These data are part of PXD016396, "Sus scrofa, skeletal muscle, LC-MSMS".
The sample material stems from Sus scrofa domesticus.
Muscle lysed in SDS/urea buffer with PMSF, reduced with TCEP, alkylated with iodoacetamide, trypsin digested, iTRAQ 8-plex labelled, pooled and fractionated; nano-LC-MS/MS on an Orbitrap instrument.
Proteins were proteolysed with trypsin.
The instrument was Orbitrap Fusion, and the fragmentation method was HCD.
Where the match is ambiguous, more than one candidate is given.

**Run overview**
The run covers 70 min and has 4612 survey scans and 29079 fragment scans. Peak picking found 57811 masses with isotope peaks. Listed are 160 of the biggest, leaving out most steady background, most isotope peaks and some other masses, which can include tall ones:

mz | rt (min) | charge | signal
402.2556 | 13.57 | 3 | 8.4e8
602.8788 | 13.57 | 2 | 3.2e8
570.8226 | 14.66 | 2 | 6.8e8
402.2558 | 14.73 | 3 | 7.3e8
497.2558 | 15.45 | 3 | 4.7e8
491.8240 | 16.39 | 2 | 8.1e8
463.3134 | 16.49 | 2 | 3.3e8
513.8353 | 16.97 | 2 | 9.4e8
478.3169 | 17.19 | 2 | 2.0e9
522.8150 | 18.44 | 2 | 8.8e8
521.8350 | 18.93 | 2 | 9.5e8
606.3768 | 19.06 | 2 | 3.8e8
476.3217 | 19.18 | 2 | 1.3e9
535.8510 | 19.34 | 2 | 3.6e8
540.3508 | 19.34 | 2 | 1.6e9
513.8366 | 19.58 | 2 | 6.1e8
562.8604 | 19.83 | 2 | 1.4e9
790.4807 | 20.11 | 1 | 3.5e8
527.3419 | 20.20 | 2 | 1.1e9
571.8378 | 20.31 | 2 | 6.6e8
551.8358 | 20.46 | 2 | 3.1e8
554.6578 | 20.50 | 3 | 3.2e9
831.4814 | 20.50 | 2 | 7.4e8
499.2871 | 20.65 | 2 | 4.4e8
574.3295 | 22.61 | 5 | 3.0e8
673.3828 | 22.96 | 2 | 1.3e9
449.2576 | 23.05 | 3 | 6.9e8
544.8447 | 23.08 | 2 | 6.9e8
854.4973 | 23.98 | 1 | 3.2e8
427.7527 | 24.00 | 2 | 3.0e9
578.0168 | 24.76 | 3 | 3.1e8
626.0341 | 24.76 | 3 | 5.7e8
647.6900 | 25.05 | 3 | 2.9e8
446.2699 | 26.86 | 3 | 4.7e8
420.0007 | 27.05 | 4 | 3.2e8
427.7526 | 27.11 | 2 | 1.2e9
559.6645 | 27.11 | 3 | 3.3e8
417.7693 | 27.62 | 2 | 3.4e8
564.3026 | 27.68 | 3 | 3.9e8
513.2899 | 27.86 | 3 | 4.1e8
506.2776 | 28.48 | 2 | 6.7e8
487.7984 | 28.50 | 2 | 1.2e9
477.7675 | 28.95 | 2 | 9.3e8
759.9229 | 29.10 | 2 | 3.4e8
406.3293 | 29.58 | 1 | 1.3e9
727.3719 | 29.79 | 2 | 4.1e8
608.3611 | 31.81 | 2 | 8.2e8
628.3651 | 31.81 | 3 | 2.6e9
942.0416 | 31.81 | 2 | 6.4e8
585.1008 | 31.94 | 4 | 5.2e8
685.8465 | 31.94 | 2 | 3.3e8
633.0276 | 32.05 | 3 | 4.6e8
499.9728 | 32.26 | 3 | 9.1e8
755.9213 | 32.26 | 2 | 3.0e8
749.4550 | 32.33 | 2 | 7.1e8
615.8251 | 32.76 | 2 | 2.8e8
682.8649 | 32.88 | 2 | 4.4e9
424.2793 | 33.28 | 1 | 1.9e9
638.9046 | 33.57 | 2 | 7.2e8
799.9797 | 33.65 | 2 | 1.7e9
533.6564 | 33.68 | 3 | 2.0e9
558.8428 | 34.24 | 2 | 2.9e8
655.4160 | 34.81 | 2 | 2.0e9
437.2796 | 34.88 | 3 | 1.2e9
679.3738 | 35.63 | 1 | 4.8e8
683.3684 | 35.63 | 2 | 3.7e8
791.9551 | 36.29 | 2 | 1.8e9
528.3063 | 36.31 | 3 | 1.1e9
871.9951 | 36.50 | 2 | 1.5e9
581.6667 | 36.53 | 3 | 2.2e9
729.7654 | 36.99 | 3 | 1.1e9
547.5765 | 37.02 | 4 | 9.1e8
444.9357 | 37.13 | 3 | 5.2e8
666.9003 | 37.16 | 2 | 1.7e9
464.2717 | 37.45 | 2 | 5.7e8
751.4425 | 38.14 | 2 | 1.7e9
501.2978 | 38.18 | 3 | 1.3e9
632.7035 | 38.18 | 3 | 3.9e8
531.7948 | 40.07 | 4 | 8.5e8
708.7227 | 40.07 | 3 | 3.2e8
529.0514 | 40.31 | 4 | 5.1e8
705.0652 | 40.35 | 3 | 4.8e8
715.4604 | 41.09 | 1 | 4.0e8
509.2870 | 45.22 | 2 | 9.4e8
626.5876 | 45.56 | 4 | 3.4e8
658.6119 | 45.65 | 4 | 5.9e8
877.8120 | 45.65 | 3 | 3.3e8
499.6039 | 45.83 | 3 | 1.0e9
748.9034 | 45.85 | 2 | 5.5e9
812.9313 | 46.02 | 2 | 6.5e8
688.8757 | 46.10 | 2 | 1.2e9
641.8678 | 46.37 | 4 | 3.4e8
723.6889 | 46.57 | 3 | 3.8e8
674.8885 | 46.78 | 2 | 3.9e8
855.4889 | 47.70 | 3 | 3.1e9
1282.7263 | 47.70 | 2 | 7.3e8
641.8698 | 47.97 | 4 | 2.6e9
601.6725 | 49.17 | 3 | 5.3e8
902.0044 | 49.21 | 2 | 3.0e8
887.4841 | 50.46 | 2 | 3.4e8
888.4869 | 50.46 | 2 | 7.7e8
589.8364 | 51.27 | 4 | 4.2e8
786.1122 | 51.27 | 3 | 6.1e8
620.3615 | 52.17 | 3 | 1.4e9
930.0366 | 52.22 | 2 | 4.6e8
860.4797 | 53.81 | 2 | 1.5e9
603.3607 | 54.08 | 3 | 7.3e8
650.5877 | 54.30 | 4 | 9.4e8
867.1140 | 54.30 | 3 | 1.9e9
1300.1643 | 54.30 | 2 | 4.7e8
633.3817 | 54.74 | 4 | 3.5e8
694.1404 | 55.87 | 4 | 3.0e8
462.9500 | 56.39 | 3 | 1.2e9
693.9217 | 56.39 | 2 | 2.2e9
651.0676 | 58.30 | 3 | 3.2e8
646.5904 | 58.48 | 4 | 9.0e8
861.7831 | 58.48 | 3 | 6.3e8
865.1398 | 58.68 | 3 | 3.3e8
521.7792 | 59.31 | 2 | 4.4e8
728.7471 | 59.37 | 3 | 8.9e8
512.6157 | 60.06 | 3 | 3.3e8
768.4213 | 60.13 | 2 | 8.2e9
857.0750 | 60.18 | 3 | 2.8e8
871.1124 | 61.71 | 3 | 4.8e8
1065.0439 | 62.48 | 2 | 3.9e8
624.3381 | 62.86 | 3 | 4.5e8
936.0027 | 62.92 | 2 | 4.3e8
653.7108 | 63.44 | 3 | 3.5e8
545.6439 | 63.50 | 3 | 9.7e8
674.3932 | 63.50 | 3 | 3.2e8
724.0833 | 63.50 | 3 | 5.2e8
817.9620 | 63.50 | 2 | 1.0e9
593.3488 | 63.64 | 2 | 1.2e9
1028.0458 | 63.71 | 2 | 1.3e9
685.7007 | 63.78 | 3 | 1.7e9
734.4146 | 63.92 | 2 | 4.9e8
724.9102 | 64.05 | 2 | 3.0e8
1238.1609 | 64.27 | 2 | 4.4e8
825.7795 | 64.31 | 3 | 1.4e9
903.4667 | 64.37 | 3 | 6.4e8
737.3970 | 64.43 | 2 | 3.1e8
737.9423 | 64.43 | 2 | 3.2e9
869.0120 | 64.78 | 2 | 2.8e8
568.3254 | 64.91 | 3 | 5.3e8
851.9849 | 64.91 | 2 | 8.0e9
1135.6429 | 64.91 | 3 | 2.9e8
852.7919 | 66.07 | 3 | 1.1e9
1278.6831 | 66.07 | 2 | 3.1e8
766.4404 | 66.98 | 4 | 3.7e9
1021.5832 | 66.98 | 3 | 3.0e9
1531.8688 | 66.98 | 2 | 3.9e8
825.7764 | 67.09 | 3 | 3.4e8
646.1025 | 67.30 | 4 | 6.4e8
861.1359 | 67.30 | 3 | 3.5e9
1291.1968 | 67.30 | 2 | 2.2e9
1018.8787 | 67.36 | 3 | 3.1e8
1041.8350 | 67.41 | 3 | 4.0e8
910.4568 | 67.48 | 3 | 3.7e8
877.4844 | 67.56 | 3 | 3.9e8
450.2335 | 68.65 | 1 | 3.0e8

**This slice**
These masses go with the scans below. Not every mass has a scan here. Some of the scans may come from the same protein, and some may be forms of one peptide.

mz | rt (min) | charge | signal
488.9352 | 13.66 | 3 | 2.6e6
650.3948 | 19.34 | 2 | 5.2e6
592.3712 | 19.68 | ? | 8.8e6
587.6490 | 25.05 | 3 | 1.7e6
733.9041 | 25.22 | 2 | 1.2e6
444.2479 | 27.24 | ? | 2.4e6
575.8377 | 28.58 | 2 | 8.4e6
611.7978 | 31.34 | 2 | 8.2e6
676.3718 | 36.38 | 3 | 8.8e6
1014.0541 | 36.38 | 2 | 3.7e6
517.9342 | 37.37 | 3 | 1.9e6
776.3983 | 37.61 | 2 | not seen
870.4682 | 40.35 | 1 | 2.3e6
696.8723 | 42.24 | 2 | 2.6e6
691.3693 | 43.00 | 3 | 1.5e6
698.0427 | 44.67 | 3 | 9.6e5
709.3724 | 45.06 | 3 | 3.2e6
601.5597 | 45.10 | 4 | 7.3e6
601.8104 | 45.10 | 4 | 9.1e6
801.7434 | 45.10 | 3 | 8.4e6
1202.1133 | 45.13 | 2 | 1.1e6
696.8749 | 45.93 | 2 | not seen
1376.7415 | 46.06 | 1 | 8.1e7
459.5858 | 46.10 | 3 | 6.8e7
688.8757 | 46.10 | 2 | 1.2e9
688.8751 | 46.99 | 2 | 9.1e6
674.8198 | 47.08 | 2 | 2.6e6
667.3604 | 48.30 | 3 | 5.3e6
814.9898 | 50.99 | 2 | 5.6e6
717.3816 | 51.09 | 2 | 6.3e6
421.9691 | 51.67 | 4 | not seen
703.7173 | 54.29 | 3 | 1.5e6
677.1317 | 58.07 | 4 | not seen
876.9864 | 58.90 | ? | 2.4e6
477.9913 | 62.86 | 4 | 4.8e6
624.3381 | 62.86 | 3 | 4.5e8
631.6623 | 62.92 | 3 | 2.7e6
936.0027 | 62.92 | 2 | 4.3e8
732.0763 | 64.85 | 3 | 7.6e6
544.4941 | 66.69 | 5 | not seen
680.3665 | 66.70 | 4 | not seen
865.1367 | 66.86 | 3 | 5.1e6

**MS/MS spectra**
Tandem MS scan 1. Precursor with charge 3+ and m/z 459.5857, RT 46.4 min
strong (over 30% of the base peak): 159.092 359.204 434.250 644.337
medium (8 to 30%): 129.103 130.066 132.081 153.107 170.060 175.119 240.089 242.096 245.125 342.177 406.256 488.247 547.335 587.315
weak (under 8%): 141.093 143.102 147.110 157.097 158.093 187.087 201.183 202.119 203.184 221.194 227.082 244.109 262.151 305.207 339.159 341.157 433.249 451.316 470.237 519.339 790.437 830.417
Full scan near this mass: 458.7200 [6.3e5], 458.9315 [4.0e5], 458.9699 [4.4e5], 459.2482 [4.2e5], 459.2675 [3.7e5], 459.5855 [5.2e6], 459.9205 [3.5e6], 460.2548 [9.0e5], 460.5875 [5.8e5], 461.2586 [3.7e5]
Marked peaks:
  129.103 internal GV-CO
  157.097 internal GV
  158.093 y1-NH3
  159.092 immonium W
  175.119 y1
  244.109 internal WG
  245.125 y2-NH3
  262.151 y2
  342.177 y3-NH3
  359.204 y3
  470.237 y4-H2O
  488.247 y4
  547.335 b2
  587.315 y5
  644.337 y6
  790.437 b4
  830.417 y7
Potential peptides:
1) [iTRAQ8plex]-EIWGVEPSR (near certain, 99%)

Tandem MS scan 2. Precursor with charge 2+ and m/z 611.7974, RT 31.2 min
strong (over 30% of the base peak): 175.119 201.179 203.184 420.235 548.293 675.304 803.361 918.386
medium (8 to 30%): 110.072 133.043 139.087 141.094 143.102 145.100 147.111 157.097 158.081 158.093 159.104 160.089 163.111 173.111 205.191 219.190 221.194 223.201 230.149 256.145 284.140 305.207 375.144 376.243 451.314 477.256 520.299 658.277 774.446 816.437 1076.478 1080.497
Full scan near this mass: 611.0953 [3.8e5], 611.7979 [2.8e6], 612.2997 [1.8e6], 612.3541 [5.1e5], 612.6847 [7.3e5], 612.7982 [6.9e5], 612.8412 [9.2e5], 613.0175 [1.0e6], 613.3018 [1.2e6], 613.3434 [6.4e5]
Marked peaks:
  133.043 immonium C(cam)
  158.093 y1-NH3
  175.119 y1
  375.144 y3-NH3
  420.235 b1
  477.256 b2
  520.299 a3
  548.293 b3
  658.277 y5-NH3
  675.304 y5
  803.361 y7
Potential peptides:
1) [iTRAQ8plex]-DGAPWC[Carbamidomethyl]GR (very likely, 90%)

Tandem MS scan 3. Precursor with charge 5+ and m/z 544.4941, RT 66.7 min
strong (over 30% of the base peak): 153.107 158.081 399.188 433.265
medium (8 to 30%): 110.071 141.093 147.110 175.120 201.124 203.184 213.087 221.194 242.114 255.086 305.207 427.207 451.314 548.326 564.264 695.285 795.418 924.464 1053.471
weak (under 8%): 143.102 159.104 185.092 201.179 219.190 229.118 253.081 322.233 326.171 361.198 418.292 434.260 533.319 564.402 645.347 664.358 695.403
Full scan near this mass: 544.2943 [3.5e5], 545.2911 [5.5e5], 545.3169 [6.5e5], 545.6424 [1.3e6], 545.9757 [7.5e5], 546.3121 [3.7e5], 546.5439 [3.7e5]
Marked peaks:
  110.071 immonium H
  175.120 y1
  427.207 y3
  433.265 b1
  564.264 y4
  645.347 b3
  1053.471 y8
Potential peptides:
1) [iTRAQ8plex]-QPDLFK[iTRAQ8plex]DIVNMLMHHDR at M+1 (very likely, 85%)
2) other (long shot, 15%)

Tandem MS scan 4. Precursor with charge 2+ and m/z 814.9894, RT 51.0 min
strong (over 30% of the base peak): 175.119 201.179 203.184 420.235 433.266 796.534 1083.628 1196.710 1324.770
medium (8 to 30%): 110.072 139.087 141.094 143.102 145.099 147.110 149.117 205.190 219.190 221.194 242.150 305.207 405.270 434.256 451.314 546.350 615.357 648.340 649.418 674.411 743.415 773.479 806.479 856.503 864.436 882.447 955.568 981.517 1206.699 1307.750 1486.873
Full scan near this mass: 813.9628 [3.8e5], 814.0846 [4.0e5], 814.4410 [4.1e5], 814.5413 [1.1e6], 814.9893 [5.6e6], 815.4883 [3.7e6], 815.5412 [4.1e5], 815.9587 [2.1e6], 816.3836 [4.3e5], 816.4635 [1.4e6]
Marked peaks:
  175.119 y1
  242.150 internal IQ
  405.270 a1
  420.235 y7-NH3++
  433.266 b1
  546.350 b2
  615.357 y5
  674.411 b3
  743.415 y6
  773.479 b4
  806.479 precursor-NH3++
  856.503 y7
  955.568 y8
  1083.628 y9
  1196.710 y10
Potential peptides:
1) [iTRAQ8plex]-QIQVLQAQLQR (near certain, 99%)

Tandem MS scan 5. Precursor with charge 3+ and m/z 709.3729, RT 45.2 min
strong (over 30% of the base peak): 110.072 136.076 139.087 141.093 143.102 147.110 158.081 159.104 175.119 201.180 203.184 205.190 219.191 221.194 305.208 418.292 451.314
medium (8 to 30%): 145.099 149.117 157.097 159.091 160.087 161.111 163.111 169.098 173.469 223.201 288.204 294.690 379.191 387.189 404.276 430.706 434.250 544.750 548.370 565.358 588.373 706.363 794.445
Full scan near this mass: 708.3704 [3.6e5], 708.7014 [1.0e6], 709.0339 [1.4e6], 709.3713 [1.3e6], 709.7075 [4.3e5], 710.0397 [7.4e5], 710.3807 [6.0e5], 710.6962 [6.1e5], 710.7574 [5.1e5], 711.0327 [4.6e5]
Marked peaks: nothing assigned
Potential peptides: no peptide assigned

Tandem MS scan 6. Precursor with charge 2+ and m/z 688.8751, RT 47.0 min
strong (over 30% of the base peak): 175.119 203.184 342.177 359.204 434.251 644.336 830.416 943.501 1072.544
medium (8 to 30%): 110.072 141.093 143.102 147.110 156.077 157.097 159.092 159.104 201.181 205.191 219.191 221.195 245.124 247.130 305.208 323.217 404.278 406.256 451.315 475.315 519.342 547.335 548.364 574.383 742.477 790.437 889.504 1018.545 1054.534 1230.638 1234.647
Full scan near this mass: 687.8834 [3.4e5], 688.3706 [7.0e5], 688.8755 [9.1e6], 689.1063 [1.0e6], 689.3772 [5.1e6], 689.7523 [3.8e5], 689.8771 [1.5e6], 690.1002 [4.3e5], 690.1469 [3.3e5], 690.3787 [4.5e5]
Same neutral mass as scan 1, in a different charge state. Recurring here: that scan's b2, b4, y1, y3, y6 and y7.
Marked peaks:
  157.097 internal GV
  159.092 immonium W
  175.119 y1
  245.124 y2-NH3
  342.177 y3-NH3
  359.204 y3
  406.256 a1
  434.251 b1
  519.342 a2
  547.335 b2
  644.336 y6
  790.437 b4
  830.416 y7
  889.504 b5
  943.501 y8
  1018.545 b6
Potential peptides:
1) [iTRAQ8plex]-EIWGVEPSR (near certain, 99%)

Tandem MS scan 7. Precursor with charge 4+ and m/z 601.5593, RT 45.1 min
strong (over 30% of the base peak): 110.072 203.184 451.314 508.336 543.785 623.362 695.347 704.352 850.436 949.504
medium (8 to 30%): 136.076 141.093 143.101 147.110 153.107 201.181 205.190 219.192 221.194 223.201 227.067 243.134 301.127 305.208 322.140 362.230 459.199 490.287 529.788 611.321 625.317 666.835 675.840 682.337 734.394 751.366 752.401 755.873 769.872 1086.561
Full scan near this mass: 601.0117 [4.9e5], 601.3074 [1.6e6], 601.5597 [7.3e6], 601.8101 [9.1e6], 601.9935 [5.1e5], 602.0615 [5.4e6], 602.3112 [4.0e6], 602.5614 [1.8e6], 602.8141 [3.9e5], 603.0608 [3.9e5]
Marked peaks:
  110.072 immonium H
  136.076 immonium Y
  243.134 internal LE
  301.127 internal HY
  322.140 internal YTG
  362.230 b1
  451.314 y1
  459.199 internal HYTG
  490.287 b2
  508.336 y2
  543.785 b7++
  623.362 y3
  625.317 b8++
  666.835 b9-H2O++
  675.840 b9++
  695.347 b10-H2O++
  704.352 b10++
  734.394 y4-H2O
  751.366 b4
  752.401 y4
  769.872 b11++
  850.436 b5
  949.504 b6
  1086.561 b7
Potential peptides:
1) [iTRAQ8plex]-GQTC[Carbamidomethyl]VVHYTGMLEDGK[iTRAQ8plex] (near certain, 99%)

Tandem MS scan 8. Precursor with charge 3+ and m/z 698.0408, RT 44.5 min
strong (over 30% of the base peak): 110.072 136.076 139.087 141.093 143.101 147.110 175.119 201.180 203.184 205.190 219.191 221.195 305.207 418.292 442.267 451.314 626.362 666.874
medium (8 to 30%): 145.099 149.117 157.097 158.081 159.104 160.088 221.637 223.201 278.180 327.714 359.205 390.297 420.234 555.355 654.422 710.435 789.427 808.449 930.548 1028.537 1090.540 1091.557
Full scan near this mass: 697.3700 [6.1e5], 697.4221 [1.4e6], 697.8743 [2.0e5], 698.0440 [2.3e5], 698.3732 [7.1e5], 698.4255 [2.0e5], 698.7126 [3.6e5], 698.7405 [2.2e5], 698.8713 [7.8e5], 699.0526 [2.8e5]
Marked peaks:
  110.072 immonium H
  136.076 immonium Y
  175.119 y1
  221.637 b1++
  278.180 b2++
  327.714 b3++
  359.205 y3
  442.267 b1
  555.355 b2
  626.362 y6
  654.422 b3
  789.427 y7
Potential peptides:
1) [iTRAQ8plex]-HIVLSGGSTM[Oxidation]YPGLPSR (very likely, 90%)

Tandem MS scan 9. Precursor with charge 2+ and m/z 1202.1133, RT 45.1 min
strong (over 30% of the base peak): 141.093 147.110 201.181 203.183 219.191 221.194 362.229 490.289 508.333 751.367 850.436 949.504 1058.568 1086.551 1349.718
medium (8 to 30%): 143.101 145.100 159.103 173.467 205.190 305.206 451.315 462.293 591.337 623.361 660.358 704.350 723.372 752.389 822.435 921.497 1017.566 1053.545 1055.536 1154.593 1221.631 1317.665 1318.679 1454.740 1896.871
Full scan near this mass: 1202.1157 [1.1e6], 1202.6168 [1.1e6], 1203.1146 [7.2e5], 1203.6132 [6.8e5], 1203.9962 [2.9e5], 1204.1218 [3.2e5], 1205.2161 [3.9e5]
Same neutral mass as scan 7, in a different charge state and at about the same time. The peaks in common include scan 7's b4, b5, b6, b7, b10++, y1, y2 and y3.
Marked peaks:
  362.229 b1
  451.315 y1
  462.293 a2
  490.289 b2
  508.333 y2
  591.337 b3
  623.361 y3
  704.350 b10++
  723.372 a4
  751.367 b4
  822.435 a5
  850.436 b5
  949.504 b6
  1053.545 y7
  1058.568 a7
  1086.551 b7
  1154.593 y8
  1317.665 y9
  1318.679 y9 isotope
Potential peptides:
1) [iTRAQ8plex]-GQTC[Carbamidomethyl]VVHYTGMLEDGK[iTRAQ8plex] (near certain, 99%)

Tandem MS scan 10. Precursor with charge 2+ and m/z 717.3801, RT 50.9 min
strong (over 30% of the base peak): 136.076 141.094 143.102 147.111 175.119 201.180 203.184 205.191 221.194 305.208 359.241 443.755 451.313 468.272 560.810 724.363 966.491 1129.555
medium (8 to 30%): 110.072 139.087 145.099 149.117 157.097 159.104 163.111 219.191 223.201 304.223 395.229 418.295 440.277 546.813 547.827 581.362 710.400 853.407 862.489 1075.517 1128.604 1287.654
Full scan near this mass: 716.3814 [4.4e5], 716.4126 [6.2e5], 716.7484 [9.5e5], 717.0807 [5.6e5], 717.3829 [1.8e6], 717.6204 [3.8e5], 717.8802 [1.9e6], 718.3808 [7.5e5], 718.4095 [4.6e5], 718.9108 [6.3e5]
Marked peaks:
  136.076 immonium Y
  175.119 y1
  359.241 y3
  440.277 a1
  468.272 b1
  581.362 b2
  710.400 b3
  724.363 y6
  853.407 y7
  966.491 y8
  1075.517 b6
Potential peptides:
1) [iTRAQ8plex]-YLESYDAIR (near certain, 98%)

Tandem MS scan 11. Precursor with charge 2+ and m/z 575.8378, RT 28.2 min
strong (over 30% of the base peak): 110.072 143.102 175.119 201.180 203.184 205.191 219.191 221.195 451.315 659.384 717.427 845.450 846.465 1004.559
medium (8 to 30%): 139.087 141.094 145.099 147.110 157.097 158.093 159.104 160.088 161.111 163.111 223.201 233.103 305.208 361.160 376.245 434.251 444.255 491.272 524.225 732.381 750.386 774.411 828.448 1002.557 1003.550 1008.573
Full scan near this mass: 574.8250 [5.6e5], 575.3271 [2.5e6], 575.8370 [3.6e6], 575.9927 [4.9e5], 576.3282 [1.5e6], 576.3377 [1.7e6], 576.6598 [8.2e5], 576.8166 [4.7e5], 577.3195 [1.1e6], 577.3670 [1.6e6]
Marked peaks:
  158.093 y1-NH3
  175.119 y1
  434.251 b1
  717.427 y6
  732.381 b4-H2O
  750.386 b4
  845.450 b5-H2O
  846.465 b5-NH3
Potential peptides:
1) [iTRAQ8plex]-ENTTLLR (toss-up, 50%)
2) other (toss-up, 50%)

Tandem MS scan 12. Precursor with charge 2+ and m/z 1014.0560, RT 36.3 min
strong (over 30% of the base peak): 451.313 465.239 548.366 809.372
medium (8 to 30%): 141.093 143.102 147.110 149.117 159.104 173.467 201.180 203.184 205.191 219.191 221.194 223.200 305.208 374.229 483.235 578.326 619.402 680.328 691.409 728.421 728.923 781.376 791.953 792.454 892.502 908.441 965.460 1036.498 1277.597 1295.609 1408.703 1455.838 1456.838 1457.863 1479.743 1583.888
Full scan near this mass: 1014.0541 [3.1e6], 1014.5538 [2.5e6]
Marked peaks:
  305.208 intact tag
  451.313 y1
  465.239 b1
  548.366 y2
  619.402 y3
  680.328 b4
  781.376 a5
  809.372 b5
  908.441 b6
  965.460 b7
  1036.498 b8
  1277.597 b11-H2O
  1295.609 b11
  1408.703 b12
  1479.743 b13
Potential peptides:
1) [iTRAQ8plex]-C[Carbamidomethyl]TGGEVGATSALAPK[iTRAQ8plex] (near certain, 99%)

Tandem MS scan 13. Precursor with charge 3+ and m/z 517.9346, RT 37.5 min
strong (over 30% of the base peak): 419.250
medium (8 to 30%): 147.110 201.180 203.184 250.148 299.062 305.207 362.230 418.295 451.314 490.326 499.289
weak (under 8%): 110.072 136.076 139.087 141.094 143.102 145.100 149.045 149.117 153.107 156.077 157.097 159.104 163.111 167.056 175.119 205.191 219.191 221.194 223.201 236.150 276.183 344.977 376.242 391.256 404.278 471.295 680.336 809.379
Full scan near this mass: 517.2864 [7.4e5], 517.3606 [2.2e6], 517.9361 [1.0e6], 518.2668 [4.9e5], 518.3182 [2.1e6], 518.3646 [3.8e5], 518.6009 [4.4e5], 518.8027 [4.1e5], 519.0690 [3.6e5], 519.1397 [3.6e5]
Marked peaks:
  110.072 immonium H
  136.076 immonium Y
  175.119 y1
  250.148 b2++
  362.230 b1
  471.295 a2
  499.289 b2
  680.336 y5
  809.379 y6
Potential peptides:
1) [iTRAQ8plex]-GHMLENYVER (near certain, 98%)

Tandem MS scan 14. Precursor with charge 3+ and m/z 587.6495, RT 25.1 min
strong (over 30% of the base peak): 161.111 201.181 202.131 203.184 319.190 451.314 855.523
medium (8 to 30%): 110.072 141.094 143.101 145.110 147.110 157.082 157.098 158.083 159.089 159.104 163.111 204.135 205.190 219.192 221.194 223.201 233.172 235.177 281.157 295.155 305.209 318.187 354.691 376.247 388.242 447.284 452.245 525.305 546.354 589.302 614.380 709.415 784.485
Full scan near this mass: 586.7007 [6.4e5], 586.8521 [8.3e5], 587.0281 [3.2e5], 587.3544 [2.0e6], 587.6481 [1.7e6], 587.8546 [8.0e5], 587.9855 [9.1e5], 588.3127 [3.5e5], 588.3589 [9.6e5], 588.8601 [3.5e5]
Marked peaks:
  110.072 immonium H
  295.155 b2++
  451.314 y1
  452.245 b1
  525.305 b2-CH4SO
  589.302 b2
Potential peptides:
1) [iTRAQ8plex]-M[Oxidation]HFESGSTLK[iTRAQ8plex] (very likely, 90%)

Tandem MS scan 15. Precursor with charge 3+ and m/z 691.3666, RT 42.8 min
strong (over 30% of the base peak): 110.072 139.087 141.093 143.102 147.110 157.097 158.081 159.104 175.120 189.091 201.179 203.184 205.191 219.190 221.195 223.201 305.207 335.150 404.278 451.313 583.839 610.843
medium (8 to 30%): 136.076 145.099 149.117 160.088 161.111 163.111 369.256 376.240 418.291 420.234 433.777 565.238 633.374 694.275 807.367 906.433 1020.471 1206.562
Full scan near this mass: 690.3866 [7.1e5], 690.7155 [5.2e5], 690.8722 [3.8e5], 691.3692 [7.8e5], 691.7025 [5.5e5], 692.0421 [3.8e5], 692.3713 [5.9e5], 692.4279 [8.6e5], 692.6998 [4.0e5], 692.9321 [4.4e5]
Marked peaks:
  175.120 y1
  335.150 y2
  369.256 b1++
  433.777 b2++
  565.238 y4
  583.839 b4++
  633.374 b5++
  694.275 y5
  807.367 y6
  906.433 y7
  1020.471 y8
  1206.562 y9
Potential peptides:
1) [iTRAQ8plex]-K[iTRAQ8plex]EWNVLETEC[Carbamidomethyl]R (near certain, 99%)

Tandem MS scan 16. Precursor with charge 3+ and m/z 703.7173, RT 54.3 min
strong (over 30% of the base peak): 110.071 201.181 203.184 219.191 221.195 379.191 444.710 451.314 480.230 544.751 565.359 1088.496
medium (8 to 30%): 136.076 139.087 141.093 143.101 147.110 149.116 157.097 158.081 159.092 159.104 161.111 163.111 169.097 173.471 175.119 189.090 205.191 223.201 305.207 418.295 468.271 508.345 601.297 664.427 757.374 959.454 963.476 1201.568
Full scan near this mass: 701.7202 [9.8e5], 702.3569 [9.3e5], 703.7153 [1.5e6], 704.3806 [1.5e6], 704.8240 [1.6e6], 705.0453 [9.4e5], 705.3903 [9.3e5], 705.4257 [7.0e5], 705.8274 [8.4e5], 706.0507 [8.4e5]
Marked peaks:
  110.071 immonium H
  157.097 internal VG
  379.191 b4++
  444.710 b5++
  451.314 y1
  480.230 b6++
  508.345 y2
  544.751 b7++
  565.359 y3
  601.297 b8++
  664.427 y4
  757.374 b4
  959.454 b6
  1088.496 b7
  1201.568 b8
Potential peptides:
1) [iTRAQ8plex]-HAEDMAELMIVGGK[iTRAQ8plex] (near certain, 99%)

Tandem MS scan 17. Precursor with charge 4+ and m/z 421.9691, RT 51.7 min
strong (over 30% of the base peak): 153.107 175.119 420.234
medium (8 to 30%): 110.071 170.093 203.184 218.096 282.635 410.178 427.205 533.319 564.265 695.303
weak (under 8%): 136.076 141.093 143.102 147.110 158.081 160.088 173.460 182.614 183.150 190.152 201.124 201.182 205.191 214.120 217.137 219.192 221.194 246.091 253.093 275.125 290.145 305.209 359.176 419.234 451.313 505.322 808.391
Marked peaks:
  110.071 immonium H
  175.119 y1
  214.120 internal VN
  218.096 internal NM-CO
  246.091 internal NM
  253.093 internal HD
  275.125 internal HH
  282.635 y4++
  290.145 y2
  359.176 internal NML
  410.178 y3-NH3
  420.234 b1
  427.205 y3
  505.322 a2
  533.319 b2
  564.265 y4
  695.303 y5
  808.391 y6
Potential peptides:
1) [iTRAQ8plex]-DIVNMLMHHDR (near certain, 99%)

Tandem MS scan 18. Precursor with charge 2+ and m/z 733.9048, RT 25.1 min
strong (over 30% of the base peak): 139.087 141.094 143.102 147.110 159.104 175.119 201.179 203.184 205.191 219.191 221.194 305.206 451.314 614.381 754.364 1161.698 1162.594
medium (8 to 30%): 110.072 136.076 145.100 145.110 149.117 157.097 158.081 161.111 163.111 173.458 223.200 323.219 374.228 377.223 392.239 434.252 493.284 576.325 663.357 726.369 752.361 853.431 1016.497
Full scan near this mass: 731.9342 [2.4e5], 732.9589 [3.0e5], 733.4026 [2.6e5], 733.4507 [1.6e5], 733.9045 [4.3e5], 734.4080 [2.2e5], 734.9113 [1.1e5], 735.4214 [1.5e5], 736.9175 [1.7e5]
Marked peaks:
  136.076 immonium Y
  392.239 b1
  451.314 y1
  493.284 b2
  576.325 b3-H2O
  614.381 y2
  726.369 a4
  754.364 b4
  853.431 b5
  1016.497 b6
Potential peptides:
1) [iTRAQ8plex]-STTC[Carbamidomethyl]VYK[iTRAQ8plex] (near certain, 98%)

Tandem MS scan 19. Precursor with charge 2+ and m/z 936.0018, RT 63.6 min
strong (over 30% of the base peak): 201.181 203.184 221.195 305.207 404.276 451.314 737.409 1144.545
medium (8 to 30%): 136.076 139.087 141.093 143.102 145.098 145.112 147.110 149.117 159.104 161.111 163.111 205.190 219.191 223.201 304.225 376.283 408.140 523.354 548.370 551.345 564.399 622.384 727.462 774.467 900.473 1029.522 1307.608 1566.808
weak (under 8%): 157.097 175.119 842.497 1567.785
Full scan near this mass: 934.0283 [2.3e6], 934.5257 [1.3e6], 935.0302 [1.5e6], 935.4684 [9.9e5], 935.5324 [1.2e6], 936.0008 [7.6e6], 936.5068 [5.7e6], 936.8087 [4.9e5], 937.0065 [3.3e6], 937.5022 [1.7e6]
Marked peaks:
  136.076 immonium Y
  376.283 a1
  404.276 b1
  408.140 internal DYE
  451.314 y1
  523.354 a2
  551.345 b2
  564.399 y2
  622.384 b3
  727.462 y3
  737.409 b4
  842.497 y4
  900.473 b5
  1029.522 b6
  1144.545 b7
  1307.608 b8
Potential peptides:
1) [iTRAQ8plex]-VFADYEDYIK[iTRAQ8plex] (near certain, 99%)

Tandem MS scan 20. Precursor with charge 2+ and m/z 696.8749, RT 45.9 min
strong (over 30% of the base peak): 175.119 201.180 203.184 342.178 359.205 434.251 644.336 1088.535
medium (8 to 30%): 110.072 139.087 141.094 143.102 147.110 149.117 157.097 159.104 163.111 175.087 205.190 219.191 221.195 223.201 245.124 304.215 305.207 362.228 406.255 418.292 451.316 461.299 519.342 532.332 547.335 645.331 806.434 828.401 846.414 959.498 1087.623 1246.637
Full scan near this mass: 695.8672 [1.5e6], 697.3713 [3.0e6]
Compared with scan 6, the neutral mass is about 16.00 Da heavier. Recurring here: that scan's b1, b2, y1, y3 and y6. Moved by the same mass: scan 6's b4 to 806.434, y7 to 846.414, y8 to 959.498.
Marked peaks:
  157.097 internal GV
  175.119 y1
  245.124 y2-NH3
  342.178 y3-NH3
  359.205 y3
  406.255 a1
  434.251 b1
  519.342 a2
  547.335 b2
  644.336 y6
  806.434 b4
  828.401 y7-H2O
  846.414 y7
  959.498 y8
Potential peptides:
1) [iTRAQ8plex]-EIW[Oxidation]GVEPSR (very likely, 90%)

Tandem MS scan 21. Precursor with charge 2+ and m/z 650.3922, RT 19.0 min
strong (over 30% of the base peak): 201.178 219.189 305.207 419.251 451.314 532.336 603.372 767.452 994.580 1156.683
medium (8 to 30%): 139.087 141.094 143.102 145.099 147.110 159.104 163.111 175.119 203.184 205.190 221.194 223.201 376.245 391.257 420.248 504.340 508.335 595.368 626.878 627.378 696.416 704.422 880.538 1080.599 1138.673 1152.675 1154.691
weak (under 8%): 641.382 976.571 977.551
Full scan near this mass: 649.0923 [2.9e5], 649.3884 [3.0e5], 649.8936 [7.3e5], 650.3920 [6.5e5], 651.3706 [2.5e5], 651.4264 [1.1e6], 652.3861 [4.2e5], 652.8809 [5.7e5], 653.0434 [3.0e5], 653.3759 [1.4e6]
Marked peaks:
  391.257 a1
  419.251 b1
  451.314 y1
  504.340 a2
  508.335 y2
  532.336 b2
  595.368 y3
  603.372 b3
  641.382 precursor-NH3++
  696.416 y4
  704.422 b4
  767.452 y5
  880.538 y6
Potential peptides:
1) [iTRAQ8plex]-NIATSGK[iTRAQ8plex] at M+1 (near certain, 99%)

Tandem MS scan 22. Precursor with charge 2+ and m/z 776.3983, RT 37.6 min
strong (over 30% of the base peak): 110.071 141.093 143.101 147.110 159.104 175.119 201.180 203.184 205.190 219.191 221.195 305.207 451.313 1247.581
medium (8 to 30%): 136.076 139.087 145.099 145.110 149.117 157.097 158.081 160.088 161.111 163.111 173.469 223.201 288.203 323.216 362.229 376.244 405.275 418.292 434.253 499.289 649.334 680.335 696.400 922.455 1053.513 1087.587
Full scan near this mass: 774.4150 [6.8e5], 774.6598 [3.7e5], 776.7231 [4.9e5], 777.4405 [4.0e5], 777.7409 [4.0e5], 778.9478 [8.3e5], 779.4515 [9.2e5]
The same neutral mass as scan 13, in a different charge state and at about the same time. Recurring here: scan 13's b1, b2, y1 and y5.
Marked peaks:
  110.071 immonium H
  136.076 immonium Y
  175.119 y1
  362.229 b1
  499.289 b2
  680.335 y5
  922.455 y7
  1053.513 y8
Potential peptides:
1) [iTRAQ8plex]-GHMLENYVER (very likely, 90%)

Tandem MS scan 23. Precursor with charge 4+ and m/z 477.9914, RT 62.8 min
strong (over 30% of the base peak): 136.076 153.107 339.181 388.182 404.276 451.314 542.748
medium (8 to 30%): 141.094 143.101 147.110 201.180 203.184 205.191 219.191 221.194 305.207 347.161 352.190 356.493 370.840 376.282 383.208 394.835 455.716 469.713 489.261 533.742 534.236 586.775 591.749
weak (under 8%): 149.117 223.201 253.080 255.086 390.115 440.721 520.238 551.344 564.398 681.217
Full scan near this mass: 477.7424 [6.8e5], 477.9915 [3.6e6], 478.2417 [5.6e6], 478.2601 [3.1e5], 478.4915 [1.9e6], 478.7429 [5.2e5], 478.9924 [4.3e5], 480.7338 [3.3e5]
Marked peaks: nothing assigned
Potential peptides: unassigned

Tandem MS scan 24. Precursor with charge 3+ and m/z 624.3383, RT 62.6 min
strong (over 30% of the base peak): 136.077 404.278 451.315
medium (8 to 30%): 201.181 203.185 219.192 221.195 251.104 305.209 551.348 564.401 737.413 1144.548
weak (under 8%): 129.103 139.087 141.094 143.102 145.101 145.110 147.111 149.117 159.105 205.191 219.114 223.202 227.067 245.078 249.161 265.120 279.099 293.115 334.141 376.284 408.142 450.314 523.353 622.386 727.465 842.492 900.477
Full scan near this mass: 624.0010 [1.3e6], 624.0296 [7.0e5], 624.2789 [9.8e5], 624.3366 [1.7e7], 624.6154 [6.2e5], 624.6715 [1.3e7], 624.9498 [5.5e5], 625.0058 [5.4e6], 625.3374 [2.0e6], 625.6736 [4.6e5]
The same neutral mass as scan 19, at another charge. Shared peaks include scan 19's b3, b4, b5, b7, y1, y2, y3 and y4.
Marked peaks:
  136.077 immonium Y
  219.114 internal FA
  227.067 internal ED-H2O
  245.078 internal ED
  251.104 internal DY-CO
  265.120 internal YE-CO
  279.099 internal DY
  293.115 internal YE
  334.141 internal FAD
  376.284 a1
  404.278 b1
  408.142 internal DYE
  451.315 y1
  523.353 a2
  551.348 b2
  564.401 y2
  622.386 b3
  727.465 y3
  737.413 b4
  842.492 y4
  900.477 b5
  1144.548 b7
Potential peptides:
1) [iTRAQ8plex]-VFADYEDYIK[iTRAQ8plex] (near certain, 99%)

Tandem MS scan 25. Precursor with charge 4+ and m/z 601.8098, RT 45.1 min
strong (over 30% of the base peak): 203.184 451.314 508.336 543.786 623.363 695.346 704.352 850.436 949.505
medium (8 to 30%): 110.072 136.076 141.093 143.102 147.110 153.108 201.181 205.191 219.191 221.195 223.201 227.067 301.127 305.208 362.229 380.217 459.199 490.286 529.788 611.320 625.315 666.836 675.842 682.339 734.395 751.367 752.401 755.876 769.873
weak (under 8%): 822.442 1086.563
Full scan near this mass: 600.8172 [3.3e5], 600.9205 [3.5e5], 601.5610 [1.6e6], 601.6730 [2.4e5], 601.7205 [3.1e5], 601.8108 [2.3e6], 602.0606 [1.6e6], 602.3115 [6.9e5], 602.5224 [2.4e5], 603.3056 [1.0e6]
Marked peaks:
  110.072 immonium H
  136.076 immonium Y
  301.127 internal HY
  362.229 b1
  451.314 y1
  459.199 internal HYTG
  490.286 b2
  508.336 y2
  543.786 b7++
  623.363 y3
  625.315 b8++
  666.836 b9-H2O++
  675.842 b9++
  695.346 b10-H2O++
  704.352 b10++
  734.395 y4-H2O
  751.367 b4
  752.401 y4
  769.873 b11++
  822.442 a5
  850.436 b5
  949.505 b6
  1086.563 b7
Potential peptides:
1) [iTRAQ8plex]-GQTC[Carbamidomethyl]VVHYTGMLEDGK[iTRAQ8plex] at M+1 (near certain, 99%)

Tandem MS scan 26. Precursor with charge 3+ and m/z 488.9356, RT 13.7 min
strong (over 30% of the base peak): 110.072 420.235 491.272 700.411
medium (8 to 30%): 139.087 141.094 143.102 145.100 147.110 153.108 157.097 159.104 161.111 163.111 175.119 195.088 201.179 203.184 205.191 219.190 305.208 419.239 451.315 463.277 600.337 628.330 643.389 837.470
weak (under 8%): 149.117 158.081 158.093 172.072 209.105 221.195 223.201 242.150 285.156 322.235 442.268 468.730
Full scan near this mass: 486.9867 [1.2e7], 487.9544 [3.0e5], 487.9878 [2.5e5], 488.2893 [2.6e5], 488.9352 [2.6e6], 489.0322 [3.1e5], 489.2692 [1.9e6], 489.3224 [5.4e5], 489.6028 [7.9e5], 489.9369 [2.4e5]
Marked peaks:
  110.072 immonium H
  158.093 y1-NH3
  172.072 internal GN
  175.119 y1
  195.088 internal HG
  209.105 internal AH
  242.150 internal LQ
  285.156 internal GNL
  419.239 y7++
  420.235 b1
  463.277 a2
  468.730 b6++
  491.272 b2
  600.337 a3
  628.330 b3
  643.389 y5
  700.411 y6
  837.470 y7
Potential peptides:
1) [iTRAQ8plex]-DAHHGNLQIR (near certain, 99%)

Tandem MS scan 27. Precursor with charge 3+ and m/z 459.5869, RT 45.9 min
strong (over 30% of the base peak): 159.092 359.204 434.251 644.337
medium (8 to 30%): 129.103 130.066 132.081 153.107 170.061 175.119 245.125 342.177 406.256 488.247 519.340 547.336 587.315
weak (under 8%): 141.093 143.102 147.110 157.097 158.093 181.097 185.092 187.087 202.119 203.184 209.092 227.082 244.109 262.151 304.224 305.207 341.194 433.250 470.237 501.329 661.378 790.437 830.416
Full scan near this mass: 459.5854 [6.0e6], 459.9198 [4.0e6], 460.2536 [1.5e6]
Same neutral mass as scan 6, at another charge. Recurring here: that scan's b1, b2, b4, y1, y3, y6 and y7.
Marked peaks:
  129.103 internal GV-CO
  157.097 internal GV
  158.093 y1-NH3
  159.092 immonium W
  175.119 y1
  185.092 internal PS
  244.109 internal WG
  245.125 y2-NH3
  262.151 y2
  341.194 y3-H2O
  342.177 y3-NH3
  359.204 y3
  406.256 a1
  434.251 b1
  470.237 y4-H2O
  488.247 y4
  519.340 a2
  547.336 b2
  587.315 y5
  644.337 y6
  790.437 b4
  830.416 y7
Potential peptides:
1) [iTRAQ8plex]-EIWGVEPSR (near certain, 99%)

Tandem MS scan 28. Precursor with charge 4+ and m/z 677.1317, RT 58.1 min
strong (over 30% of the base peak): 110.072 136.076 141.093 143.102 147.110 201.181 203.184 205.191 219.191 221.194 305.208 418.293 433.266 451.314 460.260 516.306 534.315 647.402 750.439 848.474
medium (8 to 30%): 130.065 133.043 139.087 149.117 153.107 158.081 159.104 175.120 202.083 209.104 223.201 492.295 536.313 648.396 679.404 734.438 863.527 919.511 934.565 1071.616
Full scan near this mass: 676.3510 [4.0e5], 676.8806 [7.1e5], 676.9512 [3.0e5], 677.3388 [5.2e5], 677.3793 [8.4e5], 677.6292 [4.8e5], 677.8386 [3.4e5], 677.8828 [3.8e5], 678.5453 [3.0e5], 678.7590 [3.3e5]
Marked peaks:
  110.072 immonium H
  133.043 immonium C(cam)
  202.083 internal SN
  209.104 internal HA
  433.266 b1
  451.314 y1
  516.306 b2-H2O
  534.315 b2
  536.313 y7++
  647.402 b3
  679.404 y3
  734.438 b4
  750.439 y4
  848.474 b5
  863.527 y5
  919.511 b6
  934.565 y6
  1071.616 y7
Potential peptides:
1) [iTRAQ8plex]-QTISNAC[Carbamidomethyl]GTIGLIHAIANNK[iTRAQ8plex] at M+1 (near certain, 99%)

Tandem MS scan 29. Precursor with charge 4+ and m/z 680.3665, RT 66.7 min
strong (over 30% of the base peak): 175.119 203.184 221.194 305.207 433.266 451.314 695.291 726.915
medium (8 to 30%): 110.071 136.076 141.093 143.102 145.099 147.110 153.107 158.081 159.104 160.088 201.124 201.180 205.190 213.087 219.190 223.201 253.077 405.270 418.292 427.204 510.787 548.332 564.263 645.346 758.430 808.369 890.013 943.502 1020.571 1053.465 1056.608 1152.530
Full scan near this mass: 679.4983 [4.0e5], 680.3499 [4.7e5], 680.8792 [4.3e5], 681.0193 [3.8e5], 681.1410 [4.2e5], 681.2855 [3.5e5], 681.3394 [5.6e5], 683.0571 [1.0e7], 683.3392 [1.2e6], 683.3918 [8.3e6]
Marked peaks:
  110.071 immonium H
  175.119 y1
  213.087 internal PD
  405.270 a1
  427.204 y3
  433.266 b1
  548.332 internal K[iTRAQ8plex]D
  564.263 y4
  645.346 b3
  695.291 y5
  726.915 b7++
  758.430 b4
  808.369 y6
  890.013 b10++
  1053.465 y8
  1152.530 y9
Potential peptides:
1) [iTRAQ8plex]-QPDLFK[iTRAQ8plex]DIVNMLMHHDR at M+1 (near certain, 99%)

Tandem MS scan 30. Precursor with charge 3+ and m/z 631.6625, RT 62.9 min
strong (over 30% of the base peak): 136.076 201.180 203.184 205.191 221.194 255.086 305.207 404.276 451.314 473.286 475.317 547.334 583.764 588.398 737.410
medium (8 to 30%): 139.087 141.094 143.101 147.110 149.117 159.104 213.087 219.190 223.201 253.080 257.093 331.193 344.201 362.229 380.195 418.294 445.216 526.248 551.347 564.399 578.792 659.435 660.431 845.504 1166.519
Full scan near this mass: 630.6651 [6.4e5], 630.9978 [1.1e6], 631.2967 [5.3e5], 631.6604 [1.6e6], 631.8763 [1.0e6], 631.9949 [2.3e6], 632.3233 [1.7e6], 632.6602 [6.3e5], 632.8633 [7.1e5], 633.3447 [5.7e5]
Marked peaks: nothing assigned
Potential peptides: no peptide assigned

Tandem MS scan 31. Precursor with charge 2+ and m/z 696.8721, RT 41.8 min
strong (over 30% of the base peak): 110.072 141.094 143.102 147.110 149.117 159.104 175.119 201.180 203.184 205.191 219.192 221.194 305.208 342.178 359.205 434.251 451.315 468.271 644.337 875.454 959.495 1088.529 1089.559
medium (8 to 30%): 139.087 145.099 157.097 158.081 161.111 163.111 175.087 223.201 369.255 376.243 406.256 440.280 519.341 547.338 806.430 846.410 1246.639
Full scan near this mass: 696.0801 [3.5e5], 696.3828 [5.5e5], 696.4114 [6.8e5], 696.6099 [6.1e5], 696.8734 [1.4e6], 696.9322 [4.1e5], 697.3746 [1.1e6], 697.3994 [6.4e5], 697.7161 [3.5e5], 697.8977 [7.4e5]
Same precursor as scan 20, but 4 min earlier. The peaks in common include scan 20's b1, b2, b4, y1, y3, y6, y7 and y8.
Marked peaks:
  175.119 y1
  342.178 y3-NH3
  359.205 y3
  406.256 a1
  434.251 b1
  519.341 a2
  547.338 b2
  644.337 y6
  806.430 b4
  846.410 y7
  959.495 y8
Potential peptides:
1) [iTRAQ8plex]-EIW[Oxidation]GVEPSR (very likely, 90%)

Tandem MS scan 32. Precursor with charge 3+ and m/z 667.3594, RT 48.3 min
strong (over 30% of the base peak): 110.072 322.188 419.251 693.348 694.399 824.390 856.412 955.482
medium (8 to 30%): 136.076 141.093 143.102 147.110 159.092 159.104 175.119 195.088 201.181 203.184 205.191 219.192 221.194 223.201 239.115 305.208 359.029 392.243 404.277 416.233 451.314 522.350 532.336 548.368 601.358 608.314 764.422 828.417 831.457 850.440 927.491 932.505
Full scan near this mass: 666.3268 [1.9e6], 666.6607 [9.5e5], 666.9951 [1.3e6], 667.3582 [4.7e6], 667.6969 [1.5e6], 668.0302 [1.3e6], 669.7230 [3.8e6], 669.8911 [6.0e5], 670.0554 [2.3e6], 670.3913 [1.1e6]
Marked peaks: nothing assigned
Potential peptides: unidentified

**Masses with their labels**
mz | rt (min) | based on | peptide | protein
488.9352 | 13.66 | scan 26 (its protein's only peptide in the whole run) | [iTRAQ8plex]-DAHHGNLQIR | SSB (rests on one peptide)
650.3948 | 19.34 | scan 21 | [iTRAQ8plex]-NIATSGK[iTRAQ8plex] at M+1 | Alpha-1,4 glucan phosphorylase (A0A8D2C2H4)
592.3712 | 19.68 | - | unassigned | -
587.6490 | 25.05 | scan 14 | [iTRAQ8plex]-M[Oxidation]HFESGSTLK[iTRAQ8plex] | ubiquitinyl hydrolase 1 (A0A8D0MX29)
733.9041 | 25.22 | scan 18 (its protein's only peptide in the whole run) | [iTRAQ8plex]-STTC[Carbamidomethyl]VYK[iTRAQ8plex] | RNF123 (rests on one peptide)
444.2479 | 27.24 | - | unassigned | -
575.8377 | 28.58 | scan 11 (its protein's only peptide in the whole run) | [iTRAQ8plex]-ENTTLLR (uncertain) | Leiomodin-2 (A0A8D1MN60), if the peptide is right (rests on one peptide)
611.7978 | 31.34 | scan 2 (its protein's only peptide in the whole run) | [iTRAQ8plex]-DGAPWC[Carbamidomethyl]GR | LMCD1 (rests on one peptide)
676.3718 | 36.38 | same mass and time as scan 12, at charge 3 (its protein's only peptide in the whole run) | [iTRAQ8plex]-C[Carbamidomethyl]TGGEVGATSALAPK[iTRAQ8plex] | RPL12 (rests on one peptide)
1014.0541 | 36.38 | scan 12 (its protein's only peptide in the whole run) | [iTRAQ8plex]-C[Carbamidomethyl]TGGEVGATSALAPK[iTRAQ8plex] | RPL12 (rests on one peptide)
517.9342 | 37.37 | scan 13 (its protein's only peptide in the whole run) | [iTRAQ8plex]-GHMLENYVER | ITIH1 (rests on one peptide)
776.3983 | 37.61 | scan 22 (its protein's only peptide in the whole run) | [iTRAQ8plex]-GHMLENYVER | ITIH1 (rests on one peptide)
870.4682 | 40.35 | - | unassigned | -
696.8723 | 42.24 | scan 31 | [iTRAQ8plex]-EIW[Oxidation]GVEPSR | Alpha-1,4 glucan phosphorylase (A0A8D2C2H4)
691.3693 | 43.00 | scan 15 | [iTRAQ8plex]-K[iTRAQ8plex]EWNVLETEC[Carbamidomethyl]R | SLMAP
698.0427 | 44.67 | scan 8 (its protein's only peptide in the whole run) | [iTRAQ8plex]-HIVLSGGSTM[Oxidation]YPGLPSR | ACTR2 (rests on one peptide)
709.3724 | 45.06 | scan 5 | unassigned | -
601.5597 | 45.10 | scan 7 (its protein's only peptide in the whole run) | [iTRAQ8plex]-GQTC[Carbamidomethyl]VVHYTGMLEDGK[iTRAQ8plex] | FKBP1A (rests on one peptide)
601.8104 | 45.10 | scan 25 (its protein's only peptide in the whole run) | [iTRAQ8plex]-GQTC[Carbamidomethyl]VVHYTGMLEDGK[iTRAQ8plex] at M+1 | FKBP1A (rests on one peptide)
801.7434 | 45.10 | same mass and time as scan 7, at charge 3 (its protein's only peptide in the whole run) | [iTRAQ8plex]-GQTC[Carbamidomethyl]VVHYTGMLEDGK[iTRAQ8plex] | FKBP1A (rests on one peptide)
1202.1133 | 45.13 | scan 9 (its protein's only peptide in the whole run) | [iTRAQ8plex]-GQTC[Carbamidomethyl]VVHYTGMLEDGK[iTRAQ8plex] | FKBP1A (rests on one peptide)
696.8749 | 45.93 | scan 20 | [iTRAQ8plex]-EIW[Oxidation]GVEPSR | Alpha-1,4 glucan phosphorylase (A0A8D2C2H4)
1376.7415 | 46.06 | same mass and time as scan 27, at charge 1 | [iTRAQ8plex]-EIWGVEPSR | Alpha-1,4 glucan phosphorylase (A0A8D2C2H4)
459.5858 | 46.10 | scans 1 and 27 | [iTRAQ8plex]-EIWGVEPSR | Alpha-1,4 glucan phosphorylase (A0A8D2C2H4)
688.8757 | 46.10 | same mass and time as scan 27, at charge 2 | [iTRAQ8plex]-EIWGVEPSR | Alpha-1,4 glucan phosphorylase (A0A8D2C2H4)
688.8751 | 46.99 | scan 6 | [iTRAQ8plex]-EIWGVEPSR | Alpha-1,4 glucan phosphorylase (A0A8D2C2H4)
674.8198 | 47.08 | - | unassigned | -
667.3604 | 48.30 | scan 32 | unassigned | -
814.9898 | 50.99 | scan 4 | [iTRAQ8plex]-QIQVLQAQLQR | SLMAP
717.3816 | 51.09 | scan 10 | [iTRAQ8plex]-YLESYDAIR | ubiquitinyl hydrolase 1 (A0A8D0MX29)
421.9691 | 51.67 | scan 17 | [iTRAQ8plex]-DIVNMLMHHDR | Alpha-1,4 glucan phosphorylase (A0A8D2C2H4)
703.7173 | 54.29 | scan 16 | [iTRAQ8plex]-HAEDMAELMIVGGK[iTRAQ8plex] | CDH13
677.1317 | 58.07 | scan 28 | [iTRAQ8plex]-QTISNAC[Carbamidomethyl]GTIGLIHAIANNK[iTRAQ8plex] at M+1 | ubiquitinyl hydrolase 1 (A0A8D0MX29)
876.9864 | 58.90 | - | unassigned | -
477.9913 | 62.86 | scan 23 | unassigned | -
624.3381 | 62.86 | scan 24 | [iTRAQ8plex]-VFADYEDYIK[iTRAQ8plex] | Alpha-1,4 glucan phosphorylase (A0A8D2C2H4)
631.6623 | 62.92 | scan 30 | unassigned | -
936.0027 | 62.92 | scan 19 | [iTRAQ8plex]-VFADYEDYIK[iTRAQ8plex] | Alpha-1,4 glucan phosphorylase (A0A8D2C2H4)
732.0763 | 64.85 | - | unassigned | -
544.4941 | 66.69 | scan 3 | [iTRAQ8plex]-QPDLFK[iTRAQ8plex]DIVNMLMHHDR at M+1 | Alpha-1,4 glucan phosphorylase (A0A8D2C2H4)
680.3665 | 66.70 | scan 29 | [iTRAQ8plex]-QPDLFK[iTRAQ8plex]DIVNMLMHHDR at M+1 | Alpha-1,4 glucan phosphorylase (A0A8D2C2H4)
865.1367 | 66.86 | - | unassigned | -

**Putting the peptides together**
- Scans 1, 3, 6, 17, 19, 20, 21, 24, 27, 29 and 31: 5 peptides of Alpha-1,4 glucan phosphorylase (A0A8D2C2H4). These scans cover residues 1282-1298, 1301-1310, 1332-1338 and 1351-1359 of its 1369 residues.
- Scans 4 and 15: 2 peptides of Sarcolemmal membrane-associated protein (SLMAP, A0A8D0M0R7). These scans cover residues 561-571 and 681-691 of its 871 residues.
- Scans 10, 14 and 28: 3 peptides of ubiquitinyl hydrolase 1 (A0A8D0MX29). These scans cover residues 127-146, 149-158 and 175-183 of its 268 residues.